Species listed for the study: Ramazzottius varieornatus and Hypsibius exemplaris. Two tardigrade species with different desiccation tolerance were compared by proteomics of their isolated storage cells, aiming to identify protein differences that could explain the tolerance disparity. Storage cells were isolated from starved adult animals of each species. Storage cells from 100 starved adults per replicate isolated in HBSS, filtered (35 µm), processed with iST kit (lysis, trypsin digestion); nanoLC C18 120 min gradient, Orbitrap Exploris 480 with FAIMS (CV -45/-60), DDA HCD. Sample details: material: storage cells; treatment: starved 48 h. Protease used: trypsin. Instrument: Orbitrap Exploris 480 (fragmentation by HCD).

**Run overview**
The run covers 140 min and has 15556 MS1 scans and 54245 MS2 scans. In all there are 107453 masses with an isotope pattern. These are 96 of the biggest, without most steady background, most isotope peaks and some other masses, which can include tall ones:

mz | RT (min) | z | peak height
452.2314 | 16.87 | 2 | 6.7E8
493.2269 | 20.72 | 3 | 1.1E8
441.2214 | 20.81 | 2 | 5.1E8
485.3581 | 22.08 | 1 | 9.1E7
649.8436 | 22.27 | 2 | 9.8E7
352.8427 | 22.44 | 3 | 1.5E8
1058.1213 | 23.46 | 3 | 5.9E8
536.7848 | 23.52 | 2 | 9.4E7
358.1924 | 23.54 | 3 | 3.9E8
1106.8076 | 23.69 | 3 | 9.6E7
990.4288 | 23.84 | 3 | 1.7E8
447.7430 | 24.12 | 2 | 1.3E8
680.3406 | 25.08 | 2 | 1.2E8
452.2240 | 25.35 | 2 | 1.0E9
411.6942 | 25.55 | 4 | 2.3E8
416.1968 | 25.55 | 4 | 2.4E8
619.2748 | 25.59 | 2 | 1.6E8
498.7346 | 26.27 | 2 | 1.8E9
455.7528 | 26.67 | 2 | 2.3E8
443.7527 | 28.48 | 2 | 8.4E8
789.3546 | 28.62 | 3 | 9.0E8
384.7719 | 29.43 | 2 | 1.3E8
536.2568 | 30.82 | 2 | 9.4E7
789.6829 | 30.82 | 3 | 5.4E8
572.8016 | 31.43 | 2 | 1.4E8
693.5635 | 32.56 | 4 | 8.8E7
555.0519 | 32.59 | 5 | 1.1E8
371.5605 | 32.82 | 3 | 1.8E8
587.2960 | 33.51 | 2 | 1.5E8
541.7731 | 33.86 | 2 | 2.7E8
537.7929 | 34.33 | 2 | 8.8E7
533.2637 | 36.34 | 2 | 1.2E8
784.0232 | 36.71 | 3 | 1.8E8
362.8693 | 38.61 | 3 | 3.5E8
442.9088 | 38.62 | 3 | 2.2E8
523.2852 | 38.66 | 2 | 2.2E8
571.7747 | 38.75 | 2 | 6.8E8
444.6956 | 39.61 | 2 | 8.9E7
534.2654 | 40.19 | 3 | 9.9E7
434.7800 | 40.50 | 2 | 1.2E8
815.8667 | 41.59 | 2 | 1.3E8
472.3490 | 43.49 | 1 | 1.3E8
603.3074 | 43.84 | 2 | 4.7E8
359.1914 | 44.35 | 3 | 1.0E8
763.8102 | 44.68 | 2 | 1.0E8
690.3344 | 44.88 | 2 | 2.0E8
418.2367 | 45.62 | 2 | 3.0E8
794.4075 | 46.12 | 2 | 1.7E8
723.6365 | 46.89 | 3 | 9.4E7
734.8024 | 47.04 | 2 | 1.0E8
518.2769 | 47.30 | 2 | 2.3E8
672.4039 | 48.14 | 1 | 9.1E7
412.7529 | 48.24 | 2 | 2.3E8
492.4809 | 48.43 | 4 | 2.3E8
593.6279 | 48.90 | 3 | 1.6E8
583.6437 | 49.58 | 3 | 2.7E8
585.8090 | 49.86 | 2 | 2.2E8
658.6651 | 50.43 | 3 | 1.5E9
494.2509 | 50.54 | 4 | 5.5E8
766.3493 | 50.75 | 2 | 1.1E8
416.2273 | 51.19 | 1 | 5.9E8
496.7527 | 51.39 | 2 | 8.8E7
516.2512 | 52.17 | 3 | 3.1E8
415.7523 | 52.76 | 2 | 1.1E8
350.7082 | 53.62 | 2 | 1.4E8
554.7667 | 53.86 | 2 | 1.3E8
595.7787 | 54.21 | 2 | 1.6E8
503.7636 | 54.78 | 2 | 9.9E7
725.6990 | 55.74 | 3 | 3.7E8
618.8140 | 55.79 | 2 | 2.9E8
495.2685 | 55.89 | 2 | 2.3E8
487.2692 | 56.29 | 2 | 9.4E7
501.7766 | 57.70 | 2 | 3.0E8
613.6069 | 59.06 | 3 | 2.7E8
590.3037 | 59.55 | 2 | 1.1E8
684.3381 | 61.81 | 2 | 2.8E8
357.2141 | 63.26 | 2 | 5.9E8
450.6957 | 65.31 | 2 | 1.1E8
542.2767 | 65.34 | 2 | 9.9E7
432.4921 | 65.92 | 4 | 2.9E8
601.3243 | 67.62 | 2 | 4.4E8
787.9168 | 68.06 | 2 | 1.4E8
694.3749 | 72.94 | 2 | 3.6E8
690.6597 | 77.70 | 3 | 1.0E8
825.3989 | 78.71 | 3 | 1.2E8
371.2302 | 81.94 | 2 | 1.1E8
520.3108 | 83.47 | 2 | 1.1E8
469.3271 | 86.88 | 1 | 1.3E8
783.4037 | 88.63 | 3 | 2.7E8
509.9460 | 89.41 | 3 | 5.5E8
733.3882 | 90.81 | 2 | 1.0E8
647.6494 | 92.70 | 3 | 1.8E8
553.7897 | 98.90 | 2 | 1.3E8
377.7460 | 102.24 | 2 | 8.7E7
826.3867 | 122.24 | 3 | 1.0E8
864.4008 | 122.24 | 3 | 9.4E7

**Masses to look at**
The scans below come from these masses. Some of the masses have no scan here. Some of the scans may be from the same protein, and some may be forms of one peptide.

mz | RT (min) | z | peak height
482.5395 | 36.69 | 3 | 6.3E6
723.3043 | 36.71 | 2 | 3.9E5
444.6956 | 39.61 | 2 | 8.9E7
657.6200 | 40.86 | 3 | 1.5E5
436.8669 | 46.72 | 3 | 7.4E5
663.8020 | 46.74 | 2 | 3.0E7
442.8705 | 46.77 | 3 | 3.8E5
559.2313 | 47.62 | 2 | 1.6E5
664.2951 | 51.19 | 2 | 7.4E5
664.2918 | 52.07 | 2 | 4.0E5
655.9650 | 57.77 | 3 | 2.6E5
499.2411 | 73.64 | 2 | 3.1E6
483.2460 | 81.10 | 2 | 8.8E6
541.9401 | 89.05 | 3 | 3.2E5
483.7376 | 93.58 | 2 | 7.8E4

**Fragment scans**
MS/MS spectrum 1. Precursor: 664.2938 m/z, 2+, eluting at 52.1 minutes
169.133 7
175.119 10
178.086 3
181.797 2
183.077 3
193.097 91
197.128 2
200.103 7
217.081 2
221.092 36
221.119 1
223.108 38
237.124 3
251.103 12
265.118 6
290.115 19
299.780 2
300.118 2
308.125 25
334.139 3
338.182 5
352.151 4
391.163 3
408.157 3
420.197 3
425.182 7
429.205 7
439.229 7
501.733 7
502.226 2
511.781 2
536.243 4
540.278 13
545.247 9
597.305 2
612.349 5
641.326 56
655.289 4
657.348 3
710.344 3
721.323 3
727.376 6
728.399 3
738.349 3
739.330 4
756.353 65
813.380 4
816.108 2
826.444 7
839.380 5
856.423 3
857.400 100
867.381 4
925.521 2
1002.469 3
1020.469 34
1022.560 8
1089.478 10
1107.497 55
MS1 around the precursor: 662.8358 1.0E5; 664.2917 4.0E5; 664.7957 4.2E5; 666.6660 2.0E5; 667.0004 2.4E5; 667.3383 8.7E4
Fragment assignments: 175.119 = y1, 193.097 = a2, 217.081 = TN(deam) internal, 221.092 = b2, 223.108 = YS-CO internal, 237.124 = YT-CO internal, 251.103 = YS internal, 265.118 = YT internal, 290.115 = b3-H2O, 308.125 = b3, 334.139 = SYT-H2O internal, 338.182 = y2, 352.151 = SYT internal, 420.197 = y7-H2O 2+, 429.205 = y7 2+, 439.229 = y3, 501.733 = y8-H2O 2+, 502.226 = y8-NH3 2+, 540.278 = y4, 545.247 = y9-H2O 2+, 641.326 = y5, 655.289 = precursor-H2O 2+, 738.349 = y6-H2O, 739.330 = y6-NH3, 756.353 = y6, 857.400 = y7, 1020.469 = y8, 1089.478 = y9-H2O, 1107.497 = y9
Top hit: GYSYTN(deam)TTTYR [confident, 99%]

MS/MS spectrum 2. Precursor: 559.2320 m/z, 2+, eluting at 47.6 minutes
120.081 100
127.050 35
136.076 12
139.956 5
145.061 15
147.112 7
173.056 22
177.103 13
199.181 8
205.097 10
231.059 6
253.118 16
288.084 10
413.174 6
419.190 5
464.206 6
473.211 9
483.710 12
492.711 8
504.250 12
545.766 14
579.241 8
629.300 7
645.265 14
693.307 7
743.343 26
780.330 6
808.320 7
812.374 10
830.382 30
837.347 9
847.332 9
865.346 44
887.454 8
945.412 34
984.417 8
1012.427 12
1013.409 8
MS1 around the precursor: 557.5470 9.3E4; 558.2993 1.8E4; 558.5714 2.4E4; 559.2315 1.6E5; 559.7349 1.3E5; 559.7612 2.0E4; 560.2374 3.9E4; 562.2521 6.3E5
Fragment assignments: 120.081 = imm F, 136.076 = imm Y, 145.061 = a2, 173.056 = b2, 177.103 = GF-CO internal, 205.097 = GF internal, 253.118 = y2, 288.084 = b3, 464.206 = y8-H2O 2+, 473.211 = y4, 629.300 = y5, 645.265 = b6, 743.343 = y6, 780.330 = a7, 808.320 = b7, 812.374 = y7-H2O, 830.382 = y7, 837.347 = a8, 847.332 = b8-H2O, 865.346 = b8, 945.412 = y8, 984.417 = a9, 1012.427 = b9
Top hit: GDDSNRYGFS [confident, 99%]

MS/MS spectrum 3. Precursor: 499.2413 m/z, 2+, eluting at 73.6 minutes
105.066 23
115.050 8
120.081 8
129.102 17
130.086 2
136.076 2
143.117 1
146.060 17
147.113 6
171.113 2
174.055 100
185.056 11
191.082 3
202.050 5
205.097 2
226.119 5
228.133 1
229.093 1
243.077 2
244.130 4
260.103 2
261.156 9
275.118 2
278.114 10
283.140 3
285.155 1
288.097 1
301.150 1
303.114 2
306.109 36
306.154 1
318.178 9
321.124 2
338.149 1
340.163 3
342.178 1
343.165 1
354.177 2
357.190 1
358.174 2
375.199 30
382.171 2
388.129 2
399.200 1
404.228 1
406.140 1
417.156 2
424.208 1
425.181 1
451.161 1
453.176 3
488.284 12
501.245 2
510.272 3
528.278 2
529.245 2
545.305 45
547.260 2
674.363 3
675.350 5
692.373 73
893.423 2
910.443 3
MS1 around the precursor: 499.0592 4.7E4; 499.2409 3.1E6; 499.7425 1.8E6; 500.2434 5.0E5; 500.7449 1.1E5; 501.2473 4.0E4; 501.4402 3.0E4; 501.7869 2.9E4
Fragment assignments: 115.050 = GG internal, 120.081 = imm F, 129.102 = y1-H2O, 130.086 = y1-NH3, 143.117 = GL-CO internal, 147.113 = y1, 171.113 = GL internal, 205.097 = FG internal, 228.133 = GLG internal, 229.093 = GGN internal, 244.130 = y2-NH3, 261.156 = y2, 278.114 = a2, 285.155 = GLGG internal, 288.097 = b2-H2O, 301.150 = y3-NH3, 306.109 = b2, 318.178 = y3, 342.178 = LGGN internal, 357.190 = y4-H2O, 358.174 = y4-NH3, 375.199 = y4, 425.181 = a3, 453.176 = b3, 488.284 = y5, 528.278 = y6-NH3, 545.305 = y6, 675.350 = y7-NH3, 692.373 = y7, 893.423 = y8-NH3, 910.443 = y8
Top hit: SW(diox)FGLGGNK [fairly confident, 90%]

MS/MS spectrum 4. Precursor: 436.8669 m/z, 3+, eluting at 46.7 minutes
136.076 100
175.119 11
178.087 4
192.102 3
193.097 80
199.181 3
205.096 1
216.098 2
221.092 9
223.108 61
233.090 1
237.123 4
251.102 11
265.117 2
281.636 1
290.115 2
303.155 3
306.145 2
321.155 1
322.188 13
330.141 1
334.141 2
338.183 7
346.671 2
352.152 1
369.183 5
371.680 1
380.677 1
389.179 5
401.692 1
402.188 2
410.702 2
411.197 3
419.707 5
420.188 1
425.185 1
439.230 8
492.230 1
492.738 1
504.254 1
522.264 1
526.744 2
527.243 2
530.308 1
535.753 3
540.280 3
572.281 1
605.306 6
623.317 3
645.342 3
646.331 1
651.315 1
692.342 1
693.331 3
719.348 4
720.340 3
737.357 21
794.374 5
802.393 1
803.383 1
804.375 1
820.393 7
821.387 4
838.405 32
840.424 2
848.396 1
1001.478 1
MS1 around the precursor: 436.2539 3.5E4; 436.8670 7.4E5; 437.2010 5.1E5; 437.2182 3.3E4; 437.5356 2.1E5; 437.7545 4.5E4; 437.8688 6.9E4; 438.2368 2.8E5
Fragment assignments: 136.076 = imm Y, 175.119 = y1, 193.097 = a2, 216.098 = TN internal, 221.092 = b2, 223.108 = YS-CO internal, 233.090 = YS-H2O internal, 237.123 = YT-CO internal, 251.102 = YS internal, 265.117 = YT internal, 290.115 = b3-H2O, 303.155 = y5-H2O 2+, 321.155 = y2-NH3, 334.141 = SYT-H2O internal, 338.183 = y2, 352.152 = SYT internal, 369.183 = y6 2+, 410.702 = y7-H2O 2+, 411.197 = y7-NH3 2+, 419.707 = y7 2+, 439.230 = y3, 492.230 = y8-H2O 2+, 522.264 = y4-H2O, 535.753 = y9-H2O 2+, 540.280 = y4, 605.306 = y5-H2O, 623.317 = y5, 719.348 = y6-H2O, 737.357 = y6, 820.393 = y7-H2O, 821.387 = y7-NH3, 838.405 = y7, 1001.478 = y8
Top hit: GYSYTNT(-h2o)TTYR [tentative, 50%] or GYSYTNTT(-h2o)TYR [tentative, 40%]
The doubt is over which residue is modified.

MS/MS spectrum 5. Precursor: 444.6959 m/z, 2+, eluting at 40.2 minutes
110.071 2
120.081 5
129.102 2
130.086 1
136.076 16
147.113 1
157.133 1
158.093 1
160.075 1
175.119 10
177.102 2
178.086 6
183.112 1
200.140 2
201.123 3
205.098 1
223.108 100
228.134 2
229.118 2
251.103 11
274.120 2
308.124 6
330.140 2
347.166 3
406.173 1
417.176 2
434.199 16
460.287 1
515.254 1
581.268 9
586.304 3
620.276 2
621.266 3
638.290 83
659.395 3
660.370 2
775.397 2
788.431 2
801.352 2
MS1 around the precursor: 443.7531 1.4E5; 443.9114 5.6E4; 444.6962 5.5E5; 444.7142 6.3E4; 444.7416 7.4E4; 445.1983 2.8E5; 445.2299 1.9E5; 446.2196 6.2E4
Fragment assignments: 120.081 = imm F, 136.076 = imm Y, 158.093 = y1-NH3, 175.119 = y1, 177.102 = GF-CO internal, 205.098 = GF internal, 223.108 = a2, 251.103 = b2, 308.124 = b3, 330.140 = y3-NH3, 347.166 = y3, 417.176 = y4-NH3, 434.199 = y4, 581.268 = y5, 620.276 = y6-H2O, 621.266 = y6-NH3, 638.290 = y6, 801.352 = y7
Top hit: SYGFSGDR [confident, 99%]

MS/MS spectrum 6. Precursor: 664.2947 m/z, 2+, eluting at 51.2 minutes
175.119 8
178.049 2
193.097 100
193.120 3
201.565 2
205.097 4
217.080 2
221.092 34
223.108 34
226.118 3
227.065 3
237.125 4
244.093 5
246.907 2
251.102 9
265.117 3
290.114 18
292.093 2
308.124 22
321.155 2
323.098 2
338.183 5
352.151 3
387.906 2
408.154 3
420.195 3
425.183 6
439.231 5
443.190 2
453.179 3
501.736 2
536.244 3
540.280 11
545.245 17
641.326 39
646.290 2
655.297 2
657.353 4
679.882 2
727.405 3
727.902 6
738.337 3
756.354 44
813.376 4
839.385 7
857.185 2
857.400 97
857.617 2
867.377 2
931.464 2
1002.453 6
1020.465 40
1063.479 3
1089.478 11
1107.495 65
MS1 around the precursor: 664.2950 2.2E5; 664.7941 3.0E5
Same precursor as scan 1. Recurring here: scan 1's y2, y3, y4, y5, y6, y7, y8 and y9.
Fragment assignments: 175.119 = y1, 193.097 = a2, 217.080 = TN(deam) internal, 221.092 = b2, 223.108 = YS-CO internal, 237.125 = YT-CO internal, 251.102 = YS internal, 265.117 = YT internal, 290.114 = b3-H2O, 308.124 = b3, 321.155 = y2-NH3, 338.183 = y2, 352.151 = SYT internal, 420.195 = y7-H2O 2+, 439.231 = y3, 453.179 = b4-H2O, 501.736 = y8-H2O 2+, 540.280 = y4, 545.245 = y9-H2O 2+, 641.326 = y5, 738.337 = y6-H2O, 756.354 = y6, 839.385 = y7-H2O, 857.400 = y7, 1002.453 = y8-H2O, 1020.465 = y8, 1089.478 = y9-H2O, 1107.495 = y9
Top hit: GYSYTN(deam)TTTYR [confident, 99%]

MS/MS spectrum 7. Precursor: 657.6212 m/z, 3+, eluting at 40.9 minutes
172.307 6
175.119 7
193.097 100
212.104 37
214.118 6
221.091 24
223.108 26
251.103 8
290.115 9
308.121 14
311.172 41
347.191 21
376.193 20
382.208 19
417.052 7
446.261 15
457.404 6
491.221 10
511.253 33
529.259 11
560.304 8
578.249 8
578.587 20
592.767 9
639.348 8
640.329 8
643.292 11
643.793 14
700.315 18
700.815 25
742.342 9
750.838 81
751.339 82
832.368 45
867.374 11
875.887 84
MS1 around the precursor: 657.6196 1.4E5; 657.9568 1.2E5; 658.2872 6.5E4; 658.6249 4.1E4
Compared with scan 6, the neutral mass is about 643.27 Da heavier. Recurring here: that scan's b2, b3 and y1.
Fragment assignments: 175.119 = y1, 193.097 = a2, 221.091 = b2, 223.108 = YS-CO internal, 251.103 = YS internal, 290.115 = b3-H2O, 308.121 = b3, 376.193 = y3, 491.221 = y4, 592.767 = y10 2+, 643.292 = y11 2+, 643.793 = y11 2+ M+1, 700.315 = y12 2+, 700.815 = y12 2+ M+1, 750.838 = y13 2+, 751.339 = y13 2+ M+1, 832.368 = y14 2+, 867.374 = y15-NH3 2+, 875.887 = y15 2+
Top hit: GYSYTNTTTYRGDDSNR [confident, 99%]

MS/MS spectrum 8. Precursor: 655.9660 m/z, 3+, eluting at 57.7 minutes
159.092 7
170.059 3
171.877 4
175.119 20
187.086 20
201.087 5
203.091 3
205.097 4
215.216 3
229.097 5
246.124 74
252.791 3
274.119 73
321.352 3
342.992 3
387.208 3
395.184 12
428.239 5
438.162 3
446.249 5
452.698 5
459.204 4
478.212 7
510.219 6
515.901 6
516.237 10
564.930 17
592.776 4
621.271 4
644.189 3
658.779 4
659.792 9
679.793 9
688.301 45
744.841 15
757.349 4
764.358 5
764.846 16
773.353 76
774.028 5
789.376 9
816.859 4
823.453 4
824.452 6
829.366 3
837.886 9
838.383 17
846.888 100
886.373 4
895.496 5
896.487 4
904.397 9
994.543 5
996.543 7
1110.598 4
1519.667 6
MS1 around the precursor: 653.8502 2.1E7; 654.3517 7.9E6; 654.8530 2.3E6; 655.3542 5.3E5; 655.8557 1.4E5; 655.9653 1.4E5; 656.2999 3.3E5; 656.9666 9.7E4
Fragment assignments: 159.092 = imm W, 175.119 = y1, 205.097 = FG internal, 246.124 = a2, 274.119 = b2, 395.184 = y6 2+, 428.239 = y3-H2O, 446.249 = y3, 452.698 = y7 2+, 478.212 = b4, 564.930 = y15 3+, 659.792 = y11 2+, 679.793 = y12-NH3 2+, 688.301 = y12 2+, 744.841 = y13 2+, 764.846 = y14-NH3 2+, 773.353 = y14 2+, 837.886 = y15-H2O 2+, 838.383 = y15-NH3 2+, 846.888 = y15 2+, 886.373 = y7-H2O, 904.397 = y7
Top hit: SWFGLGGNKDDNNDRDR [confident, 99%]

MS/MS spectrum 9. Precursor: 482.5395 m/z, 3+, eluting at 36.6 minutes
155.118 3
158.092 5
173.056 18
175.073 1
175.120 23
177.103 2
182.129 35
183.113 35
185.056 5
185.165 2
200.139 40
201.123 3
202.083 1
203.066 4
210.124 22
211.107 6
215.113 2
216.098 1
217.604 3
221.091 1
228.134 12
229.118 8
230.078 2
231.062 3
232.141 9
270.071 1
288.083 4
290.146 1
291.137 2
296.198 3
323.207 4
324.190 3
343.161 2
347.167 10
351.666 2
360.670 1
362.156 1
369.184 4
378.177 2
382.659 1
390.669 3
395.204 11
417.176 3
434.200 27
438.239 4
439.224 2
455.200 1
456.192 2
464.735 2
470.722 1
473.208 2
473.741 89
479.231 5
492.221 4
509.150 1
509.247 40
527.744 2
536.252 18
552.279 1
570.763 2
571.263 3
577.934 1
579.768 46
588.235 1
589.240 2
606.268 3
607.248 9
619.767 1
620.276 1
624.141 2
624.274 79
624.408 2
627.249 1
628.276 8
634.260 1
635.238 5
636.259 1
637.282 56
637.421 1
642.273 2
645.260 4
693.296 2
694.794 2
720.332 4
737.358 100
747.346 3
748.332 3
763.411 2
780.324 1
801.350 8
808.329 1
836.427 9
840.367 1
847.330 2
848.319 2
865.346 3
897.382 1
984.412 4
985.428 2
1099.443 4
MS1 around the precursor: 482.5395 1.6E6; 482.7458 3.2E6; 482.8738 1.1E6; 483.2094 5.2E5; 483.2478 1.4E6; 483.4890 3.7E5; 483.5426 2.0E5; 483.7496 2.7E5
Compared with scan 2, the neutral mass is about 328.15 Da heavier. The peaks in common include scan 2's b2, b3, b6, b7 and b8. Shifted by that mass: scan 2's y4 to 801.350 (y7 here).
Fragment assignments: 158.092 = y1-NH3, 173.056 = b2, 175.120 = y1, 217.604 = y4 2+, 270.071 = b3-H2O, 288.083 = b3, 290.146 = y2, 291.137 = y5 2+, 347.167 = y3, 417.176 = y4-NH3, 434.200 = y4, 470.722 = y8-NH3 2+, 473.208 = DSNR internal, 479.231 = y8 2+, 527.744 = y9-NH3 2+, 536.252 = y9 2+, 570.763 = y10-H2O 2+, 579.768 = y10 2+, 620.276 = y6-H2O, 627.249 = b6-H2O, 628.276 = y11-H2O 2+, 637.282 = y11 2+, 645.260 = b6, 694.794 = y12 2+, 780.324 = a7, 801.350 = y7, 808.329 = b7, 847.330 = b8-H2O, 848.319 = b8-NH3, 865.346 = b8, 1099.443 = b10
Top hit: GDDSNRYGFSGDR [confident, 99%]

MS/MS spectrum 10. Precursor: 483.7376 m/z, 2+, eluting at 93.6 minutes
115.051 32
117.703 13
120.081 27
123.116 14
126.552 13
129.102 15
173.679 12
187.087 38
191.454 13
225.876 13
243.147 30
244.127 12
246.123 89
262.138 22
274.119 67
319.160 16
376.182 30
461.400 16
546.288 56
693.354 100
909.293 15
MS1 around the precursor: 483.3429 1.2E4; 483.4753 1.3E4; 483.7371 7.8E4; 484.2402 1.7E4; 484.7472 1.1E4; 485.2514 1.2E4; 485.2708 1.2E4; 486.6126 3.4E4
Fragment assignments: 115.051 = GG internal, 120.081 = imm F, 129.102 = y1-H2O, 244.127 = y2-H2O, 246.123 = a2, 262.138 = y2, 274.119 = b2, 319.160 = y3, 376.182 = y4, 546.288 = y6, 693.354 = y7
Top hit: SWFGLGGN(deam)K [fairly confident, 95%]

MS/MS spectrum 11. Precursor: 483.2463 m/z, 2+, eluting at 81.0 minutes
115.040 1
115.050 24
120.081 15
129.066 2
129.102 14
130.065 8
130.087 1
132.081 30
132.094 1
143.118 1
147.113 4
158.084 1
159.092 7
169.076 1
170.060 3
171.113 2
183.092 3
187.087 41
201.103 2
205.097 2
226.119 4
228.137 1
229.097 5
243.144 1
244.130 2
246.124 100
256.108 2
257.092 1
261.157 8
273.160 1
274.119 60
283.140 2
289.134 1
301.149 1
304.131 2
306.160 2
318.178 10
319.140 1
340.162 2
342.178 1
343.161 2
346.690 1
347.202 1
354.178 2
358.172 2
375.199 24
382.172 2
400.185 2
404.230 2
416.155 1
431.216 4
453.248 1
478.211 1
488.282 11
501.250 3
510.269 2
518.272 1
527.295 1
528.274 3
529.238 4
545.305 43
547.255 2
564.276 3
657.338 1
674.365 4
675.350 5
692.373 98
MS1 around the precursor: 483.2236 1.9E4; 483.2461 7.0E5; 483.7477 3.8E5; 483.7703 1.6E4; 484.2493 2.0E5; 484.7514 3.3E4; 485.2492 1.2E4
Relative to scan 10, this peptide measures about 0.98 Da lighter. Recurring here: that scan's b2. Shifted by that mass: scan 10's y2 to 261.157, y3 to 318.178, y4 to 375.199, y6 to 545.305, y7 to 692.373.
Fragment assignments: 115.050 = GG internal, 120.081 = imm F, 129.102 = y1-H2O, 130.087 = y1-NH3, 143.118 = GL-CO internal, 147.113 = y1, 159.092 = imm W, 171.113 = GL internal, 205.097 = FG internal, 243.144 = y2-H2O, 244.130 = y2-NH3, 246.124 = a2, 256.108 = b2-H2O, 261.157 = y2, 274.119 = b2, 301.149 = y3-NH3, 318.178 = y3, 342.178 = LGGN internal, 346.690 = y7 2+, 358.172 = y4-NH3, 375.199 = y4, 431.216 = y8-NH3 2+, 478.211 = b4, 488.282 = y5, 528.274 = y6-NH3, 545.305 = y6, 675.350 = y7-NH3, 692.373 = y7
Top hit: SWFGLGGNK [confident, 99%]

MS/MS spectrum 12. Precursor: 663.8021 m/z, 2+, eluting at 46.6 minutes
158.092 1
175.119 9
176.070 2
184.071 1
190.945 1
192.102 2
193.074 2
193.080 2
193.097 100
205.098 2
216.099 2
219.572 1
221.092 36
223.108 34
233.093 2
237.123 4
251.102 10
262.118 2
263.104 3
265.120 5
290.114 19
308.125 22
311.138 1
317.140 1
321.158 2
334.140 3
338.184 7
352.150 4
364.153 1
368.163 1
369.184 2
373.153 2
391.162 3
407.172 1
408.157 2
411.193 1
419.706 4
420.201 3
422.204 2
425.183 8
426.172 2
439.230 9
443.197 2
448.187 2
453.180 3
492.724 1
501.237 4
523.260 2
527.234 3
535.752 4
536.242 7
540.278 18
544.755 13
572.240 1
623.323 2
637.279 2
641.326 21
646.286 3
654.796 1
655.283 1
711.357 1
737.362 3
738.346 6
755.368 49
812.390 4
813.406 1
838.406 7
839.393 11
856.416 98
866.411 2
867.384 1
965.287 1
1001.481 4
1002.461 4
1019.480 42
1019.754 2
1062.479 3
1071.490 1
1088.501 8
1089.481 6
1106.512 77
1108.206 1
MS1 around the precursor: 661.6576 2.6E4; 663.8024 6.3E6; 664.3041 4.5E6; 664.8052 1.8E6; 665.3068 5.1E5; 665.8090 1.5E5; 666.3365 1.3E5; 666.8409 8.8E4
Relative to scan 1, the neutral mass is about 0.98 Da lighter. The peaks in common include that scan's b2, b3, y1, y2, y3, y4 and y5. Moved by the same mass: that scan's y6 to 755.368, y7 to 856.416, y8 to 1019.480, y9 to 1106.512.
Fragment assignments: 158.092 = y1-NH3, 175.119 = y1, 193.097 = a2, 216.099 = TN internal, 221.092 = b2, 223.108 = YS-CO internal, 233.093 = YS-H2O internal, 237.123 = YT-CO internal, 251.102 = YS internal, 265.120 = YT internal, 290.114 = b3-H2O, 308.125 = b3, 321.158 = y2-NH3, 334.140 = SYT-H2O internal, 338.184 = y2, 352.150 = SYT internal, 369.184 = y6-H2O 2+, 419.706 = y7-H2O 2+, 420.201 = y7-NH3 2+, 422.204 = y3-NH3, 439.230 = y3, 453.180 = b4-H2O, 501.237 = y8-H2O 2+, 540.278 = y4, 544.755 = y9-H2O 2+, 572.240 = b5, 641.326 = y5, 654.796 = precursor-H2O 2+, 655.283 = precursor-NH3 2+, 737.362 = y6-H2O, 738.346 = y6-NH3, 755.368 = y6, 838.406 = y7-H2O, 839.393 = y7-NH3, 856.416 = y7, 1002.461 = y8-NH3, 1019.480 = y8, 1088.501 = y9-H2O, 1089.481 = y9-NH3, 1106.512 = y9
Top hit: GYSYTNTTTYR [confident, 99%]

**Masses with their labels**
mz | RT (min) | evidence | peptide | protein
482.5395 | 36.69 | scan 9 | GDDSNRYGFSGDR | Uncharacterized protein (A0A1D1VK14)
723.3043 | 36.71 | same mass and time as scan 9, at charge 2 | GDDSNRYGFSGDR | Uncharacterized protein (A0A1D1VK14)
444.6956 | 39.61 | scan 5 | SYGFSGDR | a variant or close relative of Uncharacterized protein (A0A1D1VK14)
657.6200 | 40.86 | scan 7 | GYSYTNTTTYRGDDSNR | Uncharacterized protein (A0A1D1VK14)
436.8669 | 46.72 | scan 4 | GYSYTNT(-h2o)TTYR (site uncertain) | Uncharacterized protein (A0A1D1VK14)
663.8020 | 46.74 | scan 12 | GYSYTNTTTYR | Uncharacterized protein (A0A1D1VK14)
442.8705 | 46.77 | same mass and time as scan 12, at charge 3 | GYSYTNTTTYR | Uncharacterized protein (A0A1D1VK14)
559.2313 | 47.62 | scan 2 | GDDSNRYGFS | Uncharacterized protein (A0A1D1VK14)
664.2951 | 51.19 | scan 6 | GYSYTN(deam)TTTYR | Uncharacterized protein (A0A1D1VK14)
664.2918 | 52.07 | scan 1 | GYSYTN(deam)TTTYR | Uncharacterized protein (A0A1D1VK14)
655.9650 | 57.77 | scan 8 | SWFGLGGNKDDNNDRDR | Uncharacterized protein (A0A1D1VK14)
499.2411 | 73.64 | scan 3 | SW(diox)FGLGGNK | Uncharacterized protein (A0A1D1VK14)
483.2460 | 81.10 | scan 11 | SWFGLGGNK | Uncharacterized protein (A0A1D1VK14)
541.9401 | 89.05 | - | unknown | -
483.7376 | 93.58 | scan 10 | SWFGLGGN(deam)K | Uncharacterized protein (A0A1D1VK14)

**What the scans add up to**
- Scans 1, 2, 3, 4, 5, 6, 7, 8, 9, 10, 11 and 12: 7 peptides of Uncharacterized protein (RvY_12594-1, A0A1D1VK14) or of its close relatives.